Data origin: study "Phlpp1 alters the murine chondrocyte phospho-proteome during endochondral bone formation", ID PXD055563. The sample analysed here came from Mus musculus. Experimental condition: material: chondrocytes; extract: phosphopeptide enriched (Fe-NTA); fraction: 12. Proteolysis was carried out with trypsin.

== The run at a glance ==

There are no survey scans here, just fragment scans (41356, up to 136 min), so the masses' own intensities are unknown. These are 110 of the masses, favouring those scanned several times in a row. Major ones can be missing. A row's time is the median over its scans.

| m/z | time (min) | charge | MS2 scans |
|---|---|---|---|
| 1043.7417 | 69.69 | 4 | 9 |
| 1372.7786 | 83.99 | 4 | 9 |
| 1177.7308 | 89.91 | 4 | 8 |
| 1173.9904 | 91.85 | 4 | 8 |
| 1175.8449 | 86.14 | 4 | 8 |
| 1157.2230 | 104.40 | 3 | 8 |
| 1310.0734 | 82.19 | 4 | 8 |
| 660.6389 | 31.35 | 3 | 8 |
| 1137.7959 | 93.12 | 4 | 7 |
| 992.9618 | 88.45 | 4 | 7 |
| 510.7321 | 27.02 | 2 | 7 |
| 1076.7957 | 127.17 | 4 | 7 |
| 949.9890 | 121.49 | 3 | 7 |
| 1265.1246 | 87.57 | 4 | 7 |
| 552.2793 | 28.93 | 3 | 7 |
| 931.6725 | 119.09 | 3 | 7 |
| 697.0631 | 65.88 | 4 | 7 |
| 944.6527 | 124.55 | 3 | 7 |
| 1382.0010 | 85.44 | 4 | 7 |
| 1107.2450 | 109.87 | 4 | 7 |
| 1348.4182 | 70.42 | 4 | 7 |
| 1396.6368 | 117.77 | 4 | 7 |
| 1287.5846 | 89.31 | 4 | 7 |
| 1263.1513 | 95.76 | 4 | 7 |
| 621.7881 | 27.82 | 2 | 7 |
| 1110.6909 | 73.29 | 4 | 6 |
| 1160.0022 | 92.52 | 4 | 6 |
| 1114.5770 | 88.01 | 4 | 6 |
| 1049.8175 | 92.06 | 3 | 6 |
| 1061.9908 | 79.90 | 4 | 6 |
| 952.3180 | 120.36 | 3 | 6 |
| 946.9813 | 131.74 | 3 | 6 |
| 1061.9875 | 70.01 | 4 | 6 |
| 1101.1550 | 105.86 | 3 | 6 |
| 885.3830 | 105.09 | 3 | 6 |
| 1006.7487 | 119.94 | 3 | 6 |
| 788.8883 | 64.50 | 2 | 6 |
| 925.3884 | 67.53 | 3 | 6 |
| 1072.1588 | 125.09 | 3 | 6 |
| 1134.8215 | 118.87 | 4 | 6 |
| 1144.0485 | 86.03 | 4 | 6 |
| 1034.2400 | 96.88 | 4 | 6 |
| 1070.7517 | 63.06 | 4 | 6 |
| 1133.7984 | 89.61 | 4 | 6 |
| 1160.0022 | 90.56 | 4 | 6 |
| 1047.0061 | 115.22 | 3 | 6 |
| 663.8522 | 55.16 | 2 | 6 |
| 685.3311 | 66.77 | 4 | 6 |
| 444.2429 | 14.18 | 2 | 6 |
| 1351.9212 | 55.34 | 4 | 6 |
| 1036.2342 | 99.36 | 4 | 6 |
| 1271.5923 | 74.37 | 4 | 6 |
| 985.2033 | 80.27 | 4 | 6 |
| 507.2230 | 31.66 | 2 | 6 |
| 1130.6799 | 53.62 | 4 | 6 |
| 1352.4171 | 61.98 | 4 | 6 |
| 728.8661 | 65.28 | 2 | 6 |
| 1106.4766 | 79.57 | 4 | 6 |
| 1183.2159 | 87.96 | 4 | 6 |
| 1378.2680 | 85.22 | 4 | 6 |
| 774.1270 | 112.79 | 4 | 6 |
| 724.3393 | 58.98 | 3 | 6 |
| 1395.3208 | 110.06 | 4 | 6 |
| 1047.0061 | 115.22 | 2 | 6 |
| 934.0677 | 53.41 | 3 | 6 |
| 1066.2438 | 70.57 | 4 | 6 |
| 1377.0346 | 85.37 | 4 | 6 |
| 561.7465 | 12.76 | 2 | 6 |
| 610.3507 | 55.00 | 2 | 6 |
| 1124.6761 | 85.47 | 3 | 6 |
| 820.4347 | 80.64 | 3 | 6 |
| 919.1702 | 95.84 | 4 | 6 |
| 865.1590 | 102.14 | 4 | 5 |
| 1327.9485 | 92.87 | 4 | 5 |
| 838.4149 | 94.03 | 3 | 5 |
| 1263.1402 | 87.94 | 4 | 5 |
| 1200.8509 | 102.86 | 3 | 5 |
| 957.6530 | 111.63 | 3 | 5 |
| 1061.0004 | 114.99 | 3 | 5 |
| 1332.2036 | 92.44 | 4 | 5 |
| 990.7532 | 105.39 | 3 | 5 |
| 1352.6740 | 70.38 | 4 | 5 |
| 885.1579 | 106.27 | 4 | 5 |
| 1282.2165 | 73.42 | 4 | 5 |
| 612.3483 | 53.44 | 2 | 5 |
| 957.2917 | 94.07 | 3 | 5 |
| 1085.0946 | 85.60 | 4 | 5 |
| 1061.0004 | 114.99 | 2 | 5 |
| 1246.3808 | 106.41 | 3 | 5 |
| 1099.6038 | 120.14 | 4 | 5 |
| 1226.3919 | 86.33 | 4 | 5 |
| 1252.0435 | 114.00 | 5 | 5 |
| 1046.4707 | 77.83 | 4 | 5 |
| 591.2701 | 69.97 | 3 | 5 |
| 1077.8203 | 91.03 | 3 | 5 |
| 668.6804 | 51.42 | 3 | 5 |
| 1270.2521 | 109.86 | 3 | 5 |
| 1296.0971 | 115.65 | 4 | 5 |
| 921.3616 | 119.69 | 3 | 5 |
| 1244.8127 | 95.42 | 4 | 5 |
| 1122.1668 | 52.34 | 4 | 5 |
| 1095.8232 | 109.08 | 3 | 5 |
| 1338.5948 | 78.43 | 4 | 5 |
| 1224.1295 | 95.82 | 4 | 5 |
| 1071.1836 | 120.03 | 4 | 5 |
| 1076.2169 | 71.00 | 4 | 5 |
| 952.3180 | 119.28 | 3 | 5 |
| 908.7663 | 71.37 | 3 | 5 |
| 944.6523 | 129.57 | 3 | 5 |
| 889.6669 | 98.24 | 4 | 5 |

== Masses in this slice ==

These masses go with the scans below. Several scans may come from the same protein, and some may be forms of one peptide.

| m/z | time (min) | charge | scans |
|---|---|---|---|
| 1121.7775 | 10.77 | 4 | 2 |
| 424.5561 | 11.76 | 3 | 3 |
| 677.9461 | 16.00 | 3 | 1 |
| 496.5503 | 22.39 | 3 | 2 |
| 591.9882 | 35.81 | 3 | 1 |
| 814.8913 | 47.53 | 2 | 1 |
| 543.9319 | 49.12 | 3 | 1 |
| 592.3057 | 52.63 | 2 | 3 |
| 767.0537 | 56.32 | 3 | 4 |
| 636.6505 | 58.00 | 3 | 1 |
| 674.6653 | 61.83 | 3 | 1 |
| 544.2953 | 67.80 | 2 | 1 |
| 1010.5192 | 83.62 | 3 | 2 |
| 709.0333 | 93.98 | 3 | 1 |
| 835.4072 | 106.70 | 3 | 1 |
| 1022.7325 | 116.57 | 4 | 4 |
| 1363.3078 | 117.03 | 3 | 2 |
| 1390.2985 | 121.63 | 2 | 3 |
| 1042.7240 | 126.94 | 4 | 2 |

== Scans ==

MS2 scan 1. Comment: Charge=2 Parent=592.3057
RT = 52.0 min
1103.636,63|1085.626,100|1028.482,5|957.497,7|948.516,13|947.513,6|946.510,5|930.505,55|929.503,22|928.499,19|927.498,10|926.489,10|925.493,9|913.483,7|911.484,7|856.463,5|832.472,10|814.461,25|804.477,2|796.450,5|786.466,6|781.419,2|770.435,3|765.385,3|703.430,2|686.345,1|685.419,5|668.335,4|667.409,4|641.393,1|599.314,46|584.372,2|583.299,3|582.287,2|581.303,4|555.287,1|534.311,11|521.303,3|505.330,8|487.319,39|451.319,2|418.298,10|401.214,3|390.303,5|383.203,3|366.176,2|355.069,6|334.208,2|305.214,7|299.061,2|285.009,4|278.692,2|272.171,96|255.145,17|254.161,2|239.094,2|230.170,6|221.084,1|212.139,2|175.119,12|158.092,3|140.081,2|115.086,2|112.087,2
What each peak is:
112.087  imm R-NH3
158.092  y1-NH3
175.119  y1
254.161  y2-H2O
255.145  y2-NH3
272.171  y2
305.214  intact tag
383.203  y3-H2O
390.303  a1
401.214  y3
418.298  b1
487.319  b2-H3PO4
581.303  y5-H2O
582.287  y5-NH3
583.299  prec-H2O++
584.372  b3-H3PO4
599.314  y5
668.335  y6-H3PO4
685.419  b4-H3PO4
765.385  b4-H2O
814.461  b5-H3PO4
Peptide: (tmtpro)-LS(ph)PTEPR
Confidence: confident, 99%

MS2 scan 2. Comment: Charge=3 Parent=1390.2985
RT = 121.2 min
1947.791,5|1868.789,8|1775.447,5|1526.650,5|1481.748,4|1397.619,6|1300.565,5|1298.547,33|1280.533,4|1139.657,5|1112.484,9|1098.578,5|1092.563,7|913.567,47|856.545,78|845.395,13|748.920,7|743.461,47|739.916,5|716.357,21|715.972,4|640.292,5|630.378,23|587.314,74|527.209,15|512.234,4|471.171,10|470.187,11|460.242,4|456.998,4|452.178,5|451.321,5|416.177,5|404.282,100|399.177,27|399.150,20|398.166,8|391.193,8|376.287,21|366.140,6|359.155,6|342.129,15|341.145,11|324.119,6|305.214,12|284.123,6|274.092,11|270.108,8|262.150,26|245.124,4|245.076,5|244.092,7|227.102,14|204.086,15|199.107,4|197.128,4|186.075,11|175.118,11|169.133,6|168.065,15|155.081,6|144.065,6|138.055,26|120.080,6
What each peak is:
155.081  internal-GP
169.133  internal-PV-CO
175.118  y1
197.128  internal-PV
199.107  internal-PE-CO
227.102  internal-PE
244.092  internal-DQ
245.076  internal-ED
245.124  y2-NH3
262.150  y2
270.108  internal-GPD
284.123  internal-GPE
305.214  intact tag
324.119  internal-PED-H2O
341.145  internal-PDQ
342.129  internal-PED
376.287  a1
391.193  y3
398.166  internal-GPDQ
399.150  internal-GPED
404.282  b1
470.187  internal-PEDQ
471.171  internal-PEDE
587.314  y5
630.378  b3
716.357  y6
743.461  b4
845.395  y7
856.545  b5
913.567  b6
1139.657  b8
Peptide: (tmtpro)-VPELLGPEDQLVLGPDQPEDEVGES(ph)S(ph)EEEPVESR with an M+1 precursor
Confidence: probable, 90%

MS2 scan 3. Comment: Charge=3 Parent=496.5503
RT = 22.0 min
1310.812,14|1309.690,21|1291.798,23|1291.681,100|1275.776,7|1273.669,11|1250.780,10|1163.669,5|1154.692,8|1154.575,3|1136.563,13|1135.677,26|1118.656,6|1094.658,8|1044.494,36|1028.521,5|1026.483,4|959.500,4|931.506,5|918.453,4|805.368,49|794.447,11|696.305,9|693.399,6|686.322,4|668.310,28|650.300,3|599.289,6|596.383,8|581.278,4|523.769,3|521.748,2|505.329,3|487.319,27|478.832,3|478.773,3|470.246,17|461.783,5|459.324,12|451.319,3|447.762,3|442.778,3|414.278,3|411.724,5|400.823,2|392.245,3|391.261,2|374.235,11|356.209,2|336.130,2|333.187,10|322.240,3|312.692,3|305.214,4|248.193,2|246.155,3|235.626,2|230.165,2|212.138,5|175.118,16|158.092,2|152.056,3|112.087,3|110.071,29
What each peak is:
110.071  imm H
112.087  imm R-NH3
158.092  y1-NH3
175.118  y1
235.626  y4++
246.155  y2
305.214  intact tag
312.692  b3-H3PO4++
333.187  y3
470.246  y4
487.319  b2-H3PO4
581.278  y5-H2O
599.289  y5
668.310  y6-H3PO4
805.368  y7-H3PO4
918.453  y8-H3PO4
Peptide: (tmtpro)-S(ph)IHS(ph)EHSAR
Confidence: confident, 99%

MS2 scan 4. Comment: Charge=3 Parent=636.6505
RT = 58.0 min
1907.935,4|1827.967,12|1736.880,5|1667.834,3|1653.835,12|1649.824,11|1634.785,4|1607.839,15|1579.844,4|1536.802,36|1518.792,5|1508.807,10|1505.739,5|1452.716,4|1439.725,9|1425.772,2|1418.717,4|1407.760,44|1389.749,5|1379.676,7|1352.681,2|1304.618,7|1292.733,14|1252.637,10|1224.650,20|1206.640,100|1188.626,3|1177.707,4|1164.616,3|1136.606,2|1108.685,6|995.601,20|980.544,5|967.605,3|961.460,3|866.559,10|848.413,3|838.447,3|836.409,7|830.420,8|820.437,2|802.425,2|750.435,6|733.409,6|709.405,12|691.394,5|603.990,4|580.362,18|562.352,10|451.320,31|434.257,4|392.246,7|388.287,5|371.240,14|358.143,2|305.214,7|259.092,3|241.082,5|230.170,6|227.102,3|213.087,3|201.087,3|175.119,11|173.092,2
What each peak is:
175.119  y1
305.214  intact tag
358.143  internal-PEM
371.240  y3
392.246  b1
603.990  prec-H3PO4+++
750.435  y7-H3PO4
802.425  a5
830.420  b5
848.413  y7
961.460  b6
980.544  y9-H3PO4
1206.640  y11-H3PO4
1304.618  y11
1418.717  y13-H3PO4
1439.725  b11-H3PO4
1907.935  prec
Peptide: (tmtpro)-SPDPEMVPRGS(ph)PVR
Confidence: confident, 99%

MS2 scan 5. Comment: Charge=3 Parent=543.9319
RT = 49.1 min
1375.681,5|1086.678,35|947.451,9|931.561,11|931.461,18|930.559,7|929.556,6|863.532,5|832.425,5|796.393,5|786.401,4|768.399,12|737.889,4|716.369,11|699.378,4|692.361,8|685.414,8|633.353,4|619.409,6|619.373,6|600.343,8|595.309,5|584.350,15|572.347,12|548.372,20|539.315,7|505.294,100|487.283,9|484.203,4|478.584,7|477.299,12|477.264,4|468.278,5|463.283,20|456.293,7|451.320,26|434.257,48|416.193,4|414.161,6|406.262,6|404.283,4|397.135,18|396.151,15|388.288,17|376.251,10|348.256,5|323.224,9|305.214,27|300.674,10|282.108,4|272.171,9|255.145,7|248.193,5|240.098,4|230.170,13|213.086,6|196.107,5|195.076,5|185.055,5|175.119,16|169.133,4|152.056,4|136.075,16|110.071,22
What each peak is:
110.071  imm H
136.075  imm Y
175.119  y1
255.145  y2-NH3
272.171  y2
300.674  b3++
305.214  intact tag
348.256  a1
376.251  b1
456.293  y4
463.283  b2
572.347  a3
584.350  y5
600.343  b3
699.378  y6
768.399  y7-H3PO4
832.425  b5-H3PO4
931.461  y8-H3PO4
947.451  b6-H3PO4
Peptide: (tmtpro)-ASHYS(ph)DQLAPR with an M+1 precursor
Confidence: probable, 95%

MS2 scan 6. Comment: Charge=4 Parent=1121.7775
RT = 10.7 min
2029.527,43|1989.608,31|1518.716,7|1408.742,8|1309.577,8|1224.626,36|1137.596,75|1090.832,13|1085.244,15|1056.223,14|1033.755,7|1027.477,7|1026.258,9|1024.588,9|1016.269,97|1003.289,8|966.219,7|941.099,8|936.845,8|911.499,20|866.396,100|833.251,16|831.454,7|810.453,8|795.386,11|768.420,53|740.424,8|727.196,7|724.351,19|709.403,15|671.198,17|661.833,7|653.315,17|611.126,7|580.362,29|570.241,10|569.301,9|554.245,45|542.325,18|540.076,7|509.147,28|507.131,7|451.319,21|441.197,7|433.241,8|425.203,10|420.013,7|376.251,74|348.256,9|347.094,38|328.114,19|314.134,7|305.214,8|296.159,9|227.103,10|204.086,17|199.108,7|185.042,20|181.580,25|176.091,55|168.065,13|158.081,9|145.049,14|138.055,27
What each peak is:
296.159  internal-PPT
305.214  intact tag
314.134  internal-TPD
328.114  internal-PDD
348.256  a1
376.251  b1
425.203  internal-EPPT
441.197  internal-PDDL
451.319  y1
542.325  b3-H3PO4
554.245  internal-PPTEE
569.301  y7++
570.241  internal-PDDLE
580.362  y2
653.315  internal-PPTEEV
709.403  y3
768.420  b5-H3PO4
810.453  y4
866.396  b5
911.499  y5
1137.596  y7
1224.626  y8
1408.742  y10
1518.716  b11
Peptide: (tmtpro)-APS(ph)PEPPTEEVAAETNSTPDDLEAQDALSPETTEEK(tmtpro)
Confidence: probable, 90%

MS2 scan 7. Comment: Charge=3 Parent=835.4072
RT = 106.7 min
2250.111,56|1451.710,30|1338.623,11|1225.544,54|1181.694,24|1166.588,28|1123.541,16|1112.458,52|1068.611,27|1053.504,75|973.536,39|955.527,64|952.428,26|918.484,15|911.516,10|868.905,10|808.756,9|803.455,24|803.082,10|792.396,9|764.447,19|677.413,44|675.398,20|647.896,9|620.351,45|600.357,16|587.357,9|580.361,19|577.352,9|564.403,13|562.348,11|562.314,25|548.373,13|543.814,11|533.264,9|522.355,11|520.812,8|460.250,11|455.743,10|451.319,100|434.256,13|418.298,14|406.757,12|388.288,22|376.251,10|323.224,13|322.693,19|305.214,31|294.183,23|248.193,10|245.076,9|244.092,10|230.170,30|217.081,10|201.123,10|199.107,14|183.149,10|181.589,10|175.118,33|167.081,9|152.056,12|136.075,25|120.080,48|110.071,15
What each peak is:
120.080  imm F
175.118  y1
294.183  b3-H3PO4++
305.214  intact tag
322.693  b4-H3PO4++
587.357  b3-H3PO4
620.351  y5
647.896  b10-H3PO4++
792.396  y7
952.428  y8
955.527  b7-H3PO4
1053.504  b7
1068.611  b8-H3PO4
1112.458  y9
1166.588  b8
1181.694  b9-H3PO4
1225.544  y10
1338.623  y11
1451.710  y12
Peptide: (tmtpro)-RGS(ph)GPVDLLLC(cam)C(cam)GDFQAVR
Confidence: confident, 99%

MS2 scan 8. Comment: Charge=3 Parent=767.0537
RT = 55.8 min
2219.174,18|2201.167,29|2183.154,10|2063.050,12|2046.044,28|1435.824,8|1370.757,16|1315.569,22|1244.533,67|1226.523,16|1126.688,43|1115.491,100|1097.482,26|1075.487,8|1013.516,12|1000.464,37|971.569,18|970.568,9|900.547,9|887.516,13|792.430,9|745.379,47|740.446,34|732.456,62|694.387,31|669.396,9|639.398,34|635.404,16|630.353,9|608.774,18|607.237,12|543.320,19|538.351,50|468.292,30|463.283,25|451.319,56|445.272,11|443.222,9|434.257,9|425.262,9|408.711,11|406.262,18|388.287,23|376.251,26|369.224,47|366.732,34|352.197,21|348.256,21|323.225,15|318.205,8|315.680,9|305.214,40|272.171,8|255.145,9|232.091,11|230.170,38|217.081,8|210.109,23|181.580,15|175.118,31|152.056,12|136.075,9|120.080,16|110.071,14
What each peak is:
175.118  y1
255.145  y2-NH3
272.171  y2
305.214  intact tag
348.256  a1
352.197  y3-NH3
369.224  y3
376.251  b1
445.272  b2-H2O
463.283  b2
468.292  y4
694.387  y6
1075.487  b8-H3PO4
1126.688  y7
1370.757  y9
Peptide: (tmtpro)-ASPS(ph)SDEDK(tmtpro)PEVPPR
Confidence: possible, 45%
Close rivals: (tmtpro)-ASPSS(ph)DEDK(tmtpro)PEVPPR [possible, 45%]; (tmtpro)-AS(ph)PSSDEDK(tmtpro)PEVPPR [unlikely, 5%]

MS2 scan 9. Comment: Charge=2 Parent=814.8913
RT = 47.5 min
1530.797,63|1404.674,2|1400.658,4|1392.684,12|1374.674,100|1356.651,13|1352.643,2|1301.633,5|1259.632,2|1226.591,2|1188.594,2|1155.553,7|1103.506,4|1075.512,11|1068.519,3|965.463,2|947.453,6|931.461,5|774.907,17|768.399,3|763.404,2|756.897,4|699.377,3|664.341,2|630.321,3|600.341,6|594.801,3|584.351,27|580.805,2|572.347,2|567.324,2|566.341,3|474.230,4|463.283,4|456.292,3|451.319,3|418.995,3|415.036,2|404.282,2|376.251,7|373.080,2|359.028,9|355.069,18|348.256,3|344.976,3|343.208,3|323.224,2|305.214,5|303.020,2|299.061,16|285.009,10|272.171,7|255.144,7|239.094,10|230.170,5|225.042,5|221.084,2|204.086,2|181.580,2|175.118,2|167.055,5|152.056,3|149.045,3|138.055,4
What each peak is:
175.118  y1
255.144  y2-NH3
272.171  y2
305.214  intact tag
343.208  y3
348.256  a1
376.251  b1
456.292  y4
463.283  b2
474.230  b6-H3PO4++
567.324  y5-NH3
572.347  a3
584.351  y5
594.801  b8-H3PO4++
600.341  b3
630.321  b9-H3PO4++
699.377  y6
763.404  b4
768.399  y7-H3PO4
931.461  y8-H3PO4
947.453  b6-H3PO4
1068.519  y9-H3PO4
1075.512  b7-H3PO4
1155.553  y10-H3PO4
1188.594  b8-H3PO4
1259.632  b9-H3PO4
Peptide: (tmtpro)-ASHYS(ph)DQLAPR
Confidence: confident, 99%

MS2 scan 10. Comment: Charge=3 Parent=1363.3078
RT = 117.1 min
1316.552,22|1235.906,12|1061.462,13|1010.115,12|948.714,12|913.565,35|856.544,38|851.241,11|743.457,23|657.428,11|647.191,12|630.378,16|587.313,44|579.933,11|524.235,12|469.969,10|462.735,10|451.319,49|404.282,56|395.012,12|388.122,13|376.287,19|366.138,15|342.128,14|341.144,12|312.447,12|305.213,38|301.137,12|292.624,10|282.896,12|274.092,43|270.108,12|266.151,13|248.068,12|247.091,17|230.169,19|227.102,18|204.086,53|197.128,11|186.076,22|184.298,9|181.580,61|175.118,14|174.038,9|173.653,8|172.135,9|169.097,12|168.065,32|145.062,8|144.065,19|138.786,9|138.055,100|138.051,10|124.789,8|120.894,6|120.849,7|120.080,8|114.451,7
What each peak is:
175.118  y1
270.108  internal-GPD
305.213  intact tag
341.144  internal-PDQ
342.128  internal-PED
376.287  a1
404.282  b1
587.313  y5
630.378  b3
743.457  b4
856.544  b5
913.565  b6
1061.462  y9
1316.552  y12-H3PO4
Peptide: (tmtpro)-VPELLGPEDQLVLGPDQPEDEVGES(ph)SEEEPVESR
Confidence: likely, 75%
Close rivals: (tmtpro)-VPELLGPEDQLVLGPDQPEDEVGESS(ph)EEEPVESR [unlikely, 10%]

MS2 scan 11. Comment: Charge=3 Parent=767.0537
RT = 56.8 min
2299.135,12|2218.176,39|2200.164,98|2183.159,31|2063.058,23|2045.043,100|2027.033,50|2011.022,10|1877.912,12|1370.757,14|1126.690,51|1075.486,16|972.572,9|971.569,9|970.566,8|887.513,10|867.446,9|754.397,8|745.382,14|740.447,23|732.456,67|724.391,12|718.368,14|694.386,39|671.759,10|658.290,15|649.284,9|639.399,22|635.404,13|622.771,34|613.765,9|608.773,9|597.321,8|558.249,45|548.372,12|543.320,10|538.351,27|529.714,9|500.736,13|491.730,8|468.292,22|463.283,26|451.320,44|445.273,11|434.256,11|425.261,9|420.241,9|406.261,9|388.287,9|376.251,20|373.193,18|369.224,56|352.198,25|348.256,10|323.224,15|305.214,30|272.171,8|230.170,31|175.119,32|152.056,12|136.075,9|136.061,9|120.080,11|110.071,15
What each peak is:
175.119  y1
272.171  y2
305.214  intact tag
348.256  a1
352.198  y3-NH3
369.224  y3
376.251  b1
445.273  b2-H2O
463.283  b2
468.292  y4
694.386  y6
754.397  b9-H3PO4++
867.446  b11-H3PO4++
1075.486  b8-H3PO4
1126.690  y7
1370.757  y9
2299.135  prec
Peptide: (tmtpro)-ASPS(ph)SDEDK(tmtpro)PEVPPR
Confidence: possible, 50%
Close rivals: (tmtpro)-ASPSS(ph)DEDK(tmtpro)PEVPPR [possible, 45%]; (tmtpro)-AS(ph)PSSDEDK(tmtpro)PEVPPR [unlikely, 5%]

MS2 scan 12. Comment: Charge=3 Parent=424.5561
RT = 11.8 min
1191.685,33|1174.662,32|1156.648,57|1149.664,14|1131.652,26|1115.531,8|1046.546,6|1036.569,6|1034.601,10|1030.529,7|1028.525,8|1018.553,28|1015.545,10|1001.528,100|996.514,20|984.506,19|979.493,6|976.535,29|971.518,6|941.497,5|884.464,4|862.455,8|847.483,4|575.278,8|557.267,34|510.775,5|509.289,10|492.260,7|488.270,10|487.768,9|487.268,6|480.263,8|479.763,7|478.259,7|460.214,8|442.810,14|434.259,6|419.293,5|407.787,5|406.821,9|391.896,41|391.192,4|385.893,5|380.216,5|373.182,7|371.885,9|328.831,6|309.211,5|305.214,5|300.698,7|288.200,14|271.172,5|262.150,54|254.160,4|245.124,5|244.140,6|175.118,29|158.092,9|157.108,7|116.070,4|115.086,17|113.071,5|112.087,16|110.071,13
What each peak is:
112.087  imm R-NH3
157.108  y1-H2O
158.092  y1-NH3
175.118  y1
244.140  y2-H2O
245.124  y2-NH3
262.150  y2
300.698  b2-NH3++
305.214  intact tag
309.211  b2++
373.182  y3-H2O
391.192  y3
391.896  prec-H3PO4+++
460.214  y4-H3PO4
557.267  y5-H3PO4
Peptide: (tmtpro)-RRPS(ph)ESR
Confidence: probable, 85%

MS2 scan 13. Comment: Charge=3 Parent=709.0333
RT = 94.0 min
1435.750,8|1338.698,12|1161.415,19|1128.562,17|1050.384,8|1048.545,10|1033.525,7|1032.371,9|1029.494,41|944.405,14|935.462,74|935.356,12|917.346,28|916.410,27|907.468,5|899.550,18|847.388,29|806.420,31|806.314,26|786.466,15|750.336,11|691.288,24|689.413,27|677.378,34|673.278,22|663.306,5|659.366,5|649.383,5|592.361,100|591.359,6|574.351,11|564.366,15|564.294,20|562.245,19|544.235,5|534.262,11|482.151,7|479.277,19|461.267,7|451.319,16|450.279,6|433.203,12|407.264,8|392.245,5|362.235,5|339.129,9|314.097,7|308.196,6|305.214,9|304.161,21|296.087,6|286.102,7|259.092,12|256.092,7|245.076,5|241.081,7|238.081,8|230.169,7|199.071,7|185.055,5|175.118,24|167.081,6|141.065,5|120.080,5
What each peak is:
175.118  y1
305.214  intact tag
308.196  internal-LPP
392.245  b1
407.264  internal-PPLV
461.267  b2-H2O
479.277  b2
534.262  y5
564.366  a3
574.351  b3-H2O
592.361  b3
663.306  y6
689.413  b4
750.336  y7
786.466  b5
847.388  y8
899.550  b6
916.410  y9-H3PO4
1029.494  y10-H3PO4
1128.562  y11-H3PO4
1338.698  y13-H3PO4
1435.750  y14-H3PO4
Peptide: (tmtpro)-SSLPPLVIS(ph)PSESSGQR
Confidence: confident, 99%

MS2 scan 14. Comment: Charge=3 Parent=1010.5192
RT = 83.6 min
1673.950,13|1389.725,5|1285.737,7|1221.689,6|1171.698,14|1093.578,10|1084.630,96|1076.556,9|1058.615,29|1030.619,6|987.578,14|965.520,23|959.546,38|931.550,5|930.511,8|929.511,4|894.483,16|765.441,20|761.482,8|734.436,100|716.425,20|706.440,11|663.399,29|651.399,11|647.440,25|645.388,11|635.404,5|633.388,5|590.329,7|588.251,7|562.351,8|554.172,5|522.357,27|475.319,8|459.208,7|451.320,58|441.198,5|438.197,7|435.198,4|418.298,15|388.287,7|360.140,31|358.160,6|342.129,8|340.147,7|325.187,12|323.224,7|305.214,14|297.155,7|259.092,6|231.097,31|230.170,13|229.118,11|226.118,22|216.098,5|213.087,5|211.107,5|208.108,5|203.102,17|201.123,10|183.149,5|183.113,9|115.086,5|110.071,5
What each peak is:
216.098  internal-NT
226.118  internal-PQ
297.155  internal-APQ
305.214  intact tag
325.187  internal-PQV
418.298  b1
451.320  y1
475.319  b2
522.357  y2
562.351  b3
633.388  y3-H2O
635.404  a4
645.388  b4-H2O
651.399  y3
663.399  b4
706.440  a5
716.425  b5-H2O
734.436  b5
765.441  y4
894.483  y5
931.550  a7
959.546  b7
965.520  y6
1030.619  a8
1058.615  b8
1076.556  y7-NH3
1093.578  y7
1171.698  b9
1285.737  b10
1389.725  y10
Peptide: (tmtpro)-LGSTAPQVLNTSS(ph)PAQQAENEAK(tmtpro)
Confidence: likely, 75%
Close rivals: (tmtpro)-LGSTAPQVLNTS(ph)SPAQQAENEAK(tmtpro) [unlikely, 15%]; (tmtpro)-LGSTAPQVLNT(ph)SSPAQQAENEAK(tmtpro) [unlikely, 10%]

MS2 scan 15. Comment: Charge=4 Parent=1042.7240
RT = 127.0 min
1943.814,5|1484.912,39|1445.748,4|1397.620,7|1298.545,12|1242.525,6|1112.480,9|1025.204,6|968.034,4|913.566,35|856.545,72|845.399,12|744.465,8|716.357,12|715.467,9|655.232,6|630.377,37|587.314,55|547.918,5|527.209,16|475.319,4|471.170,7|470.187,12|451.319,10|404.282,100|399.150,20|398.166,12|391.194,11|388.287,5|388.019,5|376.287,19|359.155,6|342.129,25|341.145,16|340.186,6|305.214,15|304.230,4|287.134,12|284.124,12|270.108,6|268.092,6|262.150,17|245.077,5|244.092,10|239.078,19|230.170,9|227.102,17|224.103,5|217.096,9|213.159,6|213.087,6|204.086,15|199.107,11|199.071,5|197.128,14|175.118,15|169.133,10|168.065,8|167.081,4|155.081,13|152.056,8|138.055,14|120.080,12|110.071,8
What each peak is:
155.081  internal-GP
169.133  internal-PV-CO
175.118  y1
197.128  internal-PV
199.107  internal-PE-CO
213.087  internal-PD
213.159  internal-LV
227.102  internal-PE
244.092  internal-DQ
245.077  internal-ED
262.150  y2
270.108  internal-GPD
284.124  internal-GPE
305.214  intact tag
340.186  internal-PEL
341.145  internal-PDQ
342.129  internal-PED
376.287  a1
391.194  y3
398.166  internal-GPDQ
399.150  internal-GPED
404.282  b1
470.187  internal-PEDQ
471.170  internal-PEDE
587.314  y5
630.377  b3
716.357  y6
845.399  y7
856.545  b5
913.566  b6
Peptide: (tmtpro)-VPELLGPEDQLVLGPDQPEDEVGES(ph)S(ph)EEEPVESR
Confidence: probable, 90%

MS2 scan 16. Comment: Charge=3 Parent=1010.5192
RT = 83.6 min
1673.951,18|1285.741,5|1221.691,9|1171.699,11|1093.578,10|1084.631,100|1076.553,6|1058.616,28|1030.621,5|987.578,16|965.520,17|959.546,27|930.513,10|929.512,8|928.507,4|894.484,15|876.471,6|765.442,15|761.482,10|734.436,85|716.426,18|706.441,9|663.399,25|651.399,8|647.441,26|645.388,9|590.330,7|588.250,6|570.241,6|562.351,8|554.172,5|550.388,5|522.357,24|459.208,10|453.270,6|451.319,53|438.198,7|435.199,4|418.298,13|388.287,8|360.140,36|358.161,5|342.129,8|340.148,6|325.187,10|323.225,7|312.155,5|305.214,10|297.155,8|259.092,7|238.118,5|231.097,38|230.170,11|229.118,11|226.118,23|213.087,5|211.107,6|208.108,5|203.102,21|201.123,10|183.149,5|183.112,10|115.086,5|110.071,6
What each peak is:
226.118  internal-PQ
297.155  internal-APQ
305.214  intact tag
325.187  internal-PQV
418.298  b1
451.319  y1
522.357  y2
562.351  b3
645.388  b4-H2O
651.399  y3
663.399  b4
706.441  a5
716.426  b5-H2O
734.436  b5
765.442  y4
876.471  y5-H2O
894.484  y5
959.546  b7
965.520  y6
1030.621  a8
1058.616  b8
1076.553  y7-NH3
1093.578  y7
1171.699  b9
1285.741  b10
Peptide: (tmtpro)-LGSTAPQVLNTSS(ph)PAQQAENEAK(tmtpro)
Confidence: likely, 70%
Close rivals: (tmtpro)-LGSTAPQVLNTS(ph)SPAQQAENEAK(tmtpro) [unlikely, 20%]; (tmtpro)-LGSTAPQVLNT(ph)SSPAQQAENEAK(tmtpro) [unlikely, 10%]

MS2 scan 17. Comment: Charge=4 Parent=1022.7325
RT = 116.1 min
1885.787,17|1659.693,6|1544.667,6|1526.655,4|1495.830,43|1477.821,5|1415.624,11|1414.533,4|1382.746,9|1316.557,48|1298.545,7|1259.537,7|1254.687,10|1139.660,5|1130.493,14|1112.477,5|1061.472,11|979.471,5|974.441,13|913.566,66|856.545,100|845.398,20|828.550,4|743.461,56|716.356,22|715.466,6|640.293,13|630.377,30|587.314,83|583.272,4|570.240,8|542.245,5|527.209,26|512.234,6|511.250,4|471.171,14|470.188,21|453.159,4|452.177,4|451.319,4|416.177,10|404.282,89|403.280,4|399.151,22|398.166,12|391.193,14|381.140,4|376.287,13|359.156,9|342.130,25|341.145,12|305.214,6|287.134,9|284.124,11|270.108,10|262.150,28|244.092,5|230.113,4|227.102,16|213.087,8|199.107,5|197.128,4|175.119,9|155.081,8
Compared with scan 15, the neutral mass is about 79.97 Da lighter. Shared peaks include that scan's b5, b6, y1, y2, y3, y5, y6 and y7.
What each peak is:
155.081  internal-GP
175.119  y1
197.128  internal-PV
199.107  internal-PE-CO
213.087  internal-PD
227.102  internal-PE
244.092  internal-DQ
262.150  y2
270.108  internal-GPD
284.124  internal-GPE
305.214  intact tag
341.145  internal-PDQ
342.130  internal-PED
376.287  a1
391.193  y3
398.166  internal-GPDQ
399.151  internal-GPED
404.282  b1
470.188  internal-PEDQ
471.171  internal-PEDE
570.240  internal-PEDEV
583.272  internal-PEDQL
587.314  y5
630.377  b3
715.466  a4
716.356  y6
743.461  b4
828.550  a5
845.398  y7
856.545  b5
913.566  b6
974.441  y8
1061.472  y9
1130.493  y10-H3PO4
1139.660  b8
1254.687  b9
1259.537  y11-H3PO4
1316.557  y12-H3PO4
1382.746  b10
1414.533  y12
1415.624  y13-H3PO4
1477.821  b11-H2O
1495.830  b11
1544.667  y14-H3PO4
1659.693  y15-H3PO4
1885.787  y17-H3PO4
Peptide: (tmtpro)-VPELLGPEDQLVLGPDQPEDEVGES(ph)SEEEPVESR
Confidence: probable, 95%
Close rivals: (tmtpro)-VPELLGPEDQLVLGPDQPEDEVGESS(ph)EEEPVESR [unlikely, 5%]

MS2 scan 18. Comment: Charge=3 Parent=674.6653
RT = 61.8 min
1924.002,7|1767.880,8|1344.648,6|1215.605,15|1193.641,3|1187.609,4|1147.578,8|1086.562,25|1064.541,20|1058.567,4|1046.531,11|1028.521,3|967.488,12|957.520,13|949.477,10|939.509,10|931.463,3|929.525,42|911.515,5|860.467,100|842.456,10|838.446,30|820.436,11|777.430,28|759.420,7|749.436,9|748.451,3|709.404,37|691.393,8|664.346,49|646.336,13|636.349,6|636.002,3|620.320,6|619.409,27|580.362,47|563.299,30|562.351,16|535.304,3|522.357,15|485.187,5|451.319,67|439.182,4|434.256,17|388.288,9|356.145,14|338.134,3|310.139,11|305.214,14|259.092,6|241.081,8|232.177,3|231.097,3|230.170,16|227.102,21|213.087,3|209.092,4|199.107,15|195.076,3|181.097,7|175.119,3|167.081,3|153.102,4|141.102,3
What each peak is:
199.107  internal-PE-CO
209.092  internal-PE-H2O
213.087  internal-ET-H2O
227.102  internal-PE
231.097  internal-ET
241.081  internal-EE-H2O
259.092  internal-EE
305.214  intact tag
338.134  internal-PEE-H2O
356.145  internal-PEE
434.256  b1
451.319  y1
485.187  internal-PEEE
535.304  a2
562.351  y2-H2O
563.299  b2
580.362  y2
636.349  a3
646.336  b3-H2O
664.346  b3
691.393  y3-H2O
709.404  y3
749.436  a4
759.420  b4-H2O
777.430  b4
820.436  y4-H2O
838.446  y4
860.467  b5-H3PO4
949.477  y5-H2O
957.520  b6-H3PO4
967.488  y5
1046.531  y6-H2O
1064.541  y6
1086.562  b7-H3PO4
1147.578  y7-H3PO4
1215.605  b8-H3PO4
1344.648  b9-H3PO4
Peptide: (tmtpro)-EETLT(ph)PEEEEK(tmtpro)
Confidence: confident, 99%

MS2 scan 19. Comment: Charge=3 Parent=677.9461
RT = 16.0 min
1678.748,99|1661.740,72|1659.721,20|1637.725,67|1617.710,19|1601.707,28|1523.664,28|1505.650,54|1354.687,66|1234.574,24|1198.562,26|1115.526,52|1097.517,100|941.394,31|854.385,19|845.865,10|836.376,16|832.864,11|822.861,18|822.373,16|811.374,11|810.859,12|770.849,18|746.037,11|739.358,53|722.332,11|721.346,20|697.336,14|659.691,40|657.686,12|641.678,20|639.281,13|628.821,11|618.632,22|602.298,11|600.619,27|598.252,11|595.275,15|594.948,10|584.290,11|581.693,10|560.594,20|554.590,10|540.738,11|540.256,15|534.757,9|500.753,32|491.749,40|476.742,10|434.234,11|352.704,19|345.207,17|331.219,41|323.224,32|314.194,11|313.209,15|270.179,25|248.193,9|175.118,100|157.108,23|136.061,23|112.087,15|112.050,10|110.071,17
What each peak is:
110.071  imm H
112.087  imm R-NH3
157.108  y1-H2O
175.118  y1
313.209  y2-H2O
314.194  y2-NH3
331.219  y2
352.704  b4-H3PO4++
434.234  b5-H3PO4++
491.749  b6-H3PO4++
540.738  b6++
598.252  b7++
602.298  y5-H3PO4
697.336  b3-H2O
739.358  y6-H3PO4
854.385  y7-H3PO4
1097.517  b7-H3PO4
1234.574  b8-H3PO4
Peptide: (tmtpro)-S(ph)RSSYDDHSS(ph)DRR
Confidence: possible, 45%
Close rivals: (tmtpro)-S(ph)RSSYDDHS(ph)SDRR [unlikely, 35%]

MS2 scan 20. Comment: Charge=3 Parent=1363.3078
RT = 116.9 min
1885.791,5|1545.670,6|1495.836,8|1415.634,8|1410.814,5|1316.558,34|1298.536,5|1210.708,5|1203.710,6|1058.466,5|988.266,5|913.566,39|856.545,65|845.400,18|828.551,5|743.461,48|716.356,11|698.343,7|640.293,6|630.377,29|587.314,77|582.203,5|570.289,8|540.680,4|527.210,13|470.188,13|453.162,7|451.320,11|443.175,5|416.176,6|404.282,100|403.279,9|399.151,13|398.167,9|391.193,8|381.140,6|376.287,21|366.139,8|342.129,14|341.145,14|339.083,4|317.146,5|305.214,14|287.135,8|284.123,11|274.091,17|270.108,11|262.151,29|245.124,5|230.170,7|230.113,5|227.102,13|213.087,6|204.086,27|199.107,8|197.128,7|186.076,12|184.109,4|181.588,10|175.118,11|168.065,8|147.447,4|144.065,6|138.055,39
What each peak is:
175.118  y1
197.128  internal-PV
199.107  internal-PE-CO
213.087  internal-PD
227.102  internal-PE
245.124  y2-NH3
262.151  y2
270.108  internal-GPD
284.123  internal-GPE
305.214  intact tag
341.145  internal-PDQ
342.129  internal-PED
376.287  a1
391.193  y3
398.167  internal-GPDQ
399.151  internal-GPED
404.282  b1
470.188  internal-PEDQ
570.289  y5-NH3
587.314  y5
630.377  b3
698.343  y6-H2O
716.356  y6
743.461  b4
828.551  a5
845.400  y7
856.545  b5
913.566  b6
1316.558  y12-H3PO4
1415.634  y13-H3PO4
1495.836  b11
1885.791  y17-H3PO4
Peptide: (tmtpro)-VPELLGPEDQLVLGPDQPEDEVGES(ph)SEEEPVESR
Confidence: possible, 45%
Close rivals: (tmtpro)-VPELLGPEDQLVLGPDQPEDEVGESS(ph)EEEPVESR [possible, 40%]

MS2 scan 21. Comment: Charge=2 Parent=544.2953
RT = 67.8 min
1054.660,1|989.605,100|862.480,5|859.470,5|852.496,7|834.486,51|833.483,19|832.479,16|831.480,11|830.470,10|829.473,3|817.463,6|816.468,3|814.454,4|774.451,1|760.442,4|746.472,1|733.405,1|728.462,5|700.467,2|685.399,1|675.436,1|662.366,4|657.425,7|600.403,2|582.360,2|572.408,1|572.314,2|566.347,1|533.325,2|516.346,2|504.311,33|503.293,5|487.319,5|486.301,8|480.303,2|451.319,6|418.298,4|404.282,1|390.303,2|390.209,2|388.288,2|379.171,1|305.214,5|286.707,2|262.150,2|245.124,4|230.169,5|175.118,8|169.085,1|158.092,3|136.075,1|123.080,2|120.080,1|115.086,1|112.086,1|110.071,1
What each peak is:
112.086  imm R-NH3
158.092  y1-NH3
175.118  y1
245.124  y2-NH3
262.150  y2
305.214  intact tag
390.209  y4
390.303  a1
418.298  b1
487.319  b2-H3PO4
503.293  y5
572.314  y6-H3PO4
600.403  b3-H3PO4
657.425  b4-H3PO4
728.462  b5-H3PO4
Peptide: (tmtpro)-LS(ph)LGASR
Confidence: probable, 90%

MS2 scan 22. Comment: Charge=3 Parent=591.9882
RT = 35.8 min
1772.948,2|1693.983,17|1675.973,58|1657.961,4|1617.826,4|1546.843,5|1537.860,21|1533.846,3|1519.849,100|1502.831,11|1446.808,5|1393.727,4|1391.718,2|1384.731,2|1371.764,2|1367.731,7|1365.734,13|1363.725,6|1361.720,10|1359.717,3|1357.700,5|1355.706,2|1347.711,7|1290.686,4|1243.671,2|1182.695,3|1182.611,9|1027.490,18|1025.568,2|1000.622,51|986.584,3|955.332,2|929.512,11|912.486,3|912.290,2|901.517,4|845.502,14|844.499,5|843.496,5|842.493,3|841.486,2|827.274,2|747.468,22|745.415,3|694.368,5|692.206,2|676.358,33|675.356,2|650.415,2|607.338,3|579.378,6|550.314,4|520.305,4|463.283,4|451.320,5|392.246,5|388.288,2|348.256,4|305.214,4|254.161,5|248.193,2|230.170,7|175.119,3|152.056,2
What each peak is:
305.214  intact tag
392.246  b1
451.320  y1
463.283  b2
550.314  b3
579.378  y3
607.338  b4
650.415  y4
676.358  b5-H3PO4
747.468  y5
929.512  b7-H3PO4
1000.622  y7
1027.490  b7
Peptide: (tmtpro)-SASGS(ph)PRPAGAK(tmtpro)
Confidence: confident, 99%

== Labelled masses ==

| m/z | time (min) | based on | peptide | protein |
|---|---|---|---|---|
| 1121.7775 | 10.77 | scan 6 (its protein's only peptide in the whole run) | (tmtpro)-APS(ph)PEPPTEEVAAETNSTPDDLEAQDALSPETTEEK(tmtpro) | Nckipsd (rests on one peptide) |
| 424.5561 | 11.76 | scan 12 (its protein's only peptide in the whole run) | (tmtpro)-RRPS(ph)ESR | Rai1 (rests on one peptide) |
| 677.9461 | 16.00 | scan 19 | (tmtpro)-S(ph)RSSYDDHSS(ph)DRR (site uncertain) | Secretory carrier-associated membrane protein (B2M0S2) |
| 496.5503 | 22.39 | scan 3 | (tmtpro)-S(ph)IHS(ph)EHSAR | Sec16a |
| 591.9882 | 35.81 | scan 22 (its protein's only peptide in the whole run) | (tmtpro)-SASGS(ph)PRPAGAK(tmtpro) | Sap130 (rests on one peptide) |
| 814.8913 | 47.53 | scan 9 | (tmtpro)-ASHYS(ph)DQLAPR | Sec16a |
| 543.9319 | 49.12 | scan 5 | (tmtpro)-ASHYS(ph)DQLAPR with an M+1 precursor | Sec16a |
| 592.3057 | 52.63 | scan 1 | (tmtpro)-LS(ph)PTEPR | Secretory carrier-associated membrane protein (B2M0S2) |
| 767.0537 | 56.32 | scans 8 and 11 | (tmtpro)-ASPS(ph)SDEDK(tmtpro)PEVPPR (site uncertain) | Errfi1 |
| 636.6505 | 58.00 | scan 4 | (tmtpro)-SPDPEMVPRGS(ph)PVR | Sec16a |
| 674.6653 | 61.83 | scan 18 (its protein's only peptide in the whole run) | (tmtpro)-EETLT(ph)PEEEEK(tmtpro) | Fosb (rests on one peptide) |
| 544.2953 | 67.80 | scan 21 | (tmtpro)-LS(ph)LGASR | Map3k7 (or a close relative) |
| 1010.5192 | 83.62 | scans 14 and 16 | (tmtpro)-LGSTAPQVLNTSS(ph)PAQQAENEAK(tmtpro) (site uncertain) | Nsfl1c |
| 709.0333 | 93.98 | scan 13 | (tmtpro)-SSLPPLVIS(ph)PSESSGQR | Errfi1 |
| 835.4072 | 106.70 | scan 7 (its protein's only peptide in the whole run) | (tmtpro)-RGS(ph)GPVDLLLC(cam)C(cam)GDFQAVR | Dbr1 (rests on one peptide) |
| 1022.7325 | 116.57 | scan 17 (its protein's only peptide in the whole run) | (tmtpro)-VPELLGPEDQLVLGPDQPEDEVGES(ph)SEEEPVESR (site uncertain) | Cavin3 (rests on one peptide) |
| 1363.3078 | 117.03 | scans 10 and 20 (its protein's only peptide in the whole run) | (tmtpro)-VPELLGPEDQLVLGPDQPEDEVGES(ph)SEEEPVESR (site uncertain) | Cavin3 (rests on one peptide) |
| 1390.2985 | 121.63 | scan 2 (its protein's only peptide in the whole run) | (tmtpro)-VPELLGPEDQLVLGPDQPEDEVGES(ph)S(ph)EEEPVESR with an M+1 precursor | Cavin3 (rests on one peptide) |
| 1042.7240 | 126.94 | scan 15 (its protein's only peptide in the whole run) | (tmtpro)-VPELLGPEDQLVLGPDQPEDEVGES(ph)S(ph)EEEPVESR | Cavin3 (rests on one peptide) |

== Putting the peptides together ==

- Scans 1 and 19: 2 peptides of Secretory carrier-associated membrane protein (Gm45927, B2M0S2). These scans cover residues 55-67 and 494-500 of its 766 residues.
- Scans 3, 4, 5 and 9: 3 peptides of Protein transport protein Sec16A (Sec16a, E9QAT4). These scans cover residues 1241-1251, 1362-1370 and 2043-2056 of its 2357 residues.
- Scans 8, 11 and 13: 2 peptides of ERBB receptor feedback inhibitor 1 (Errfi1, Q99JZ7). These scans cover residues 89-105 and 271-285 of its 461 residues.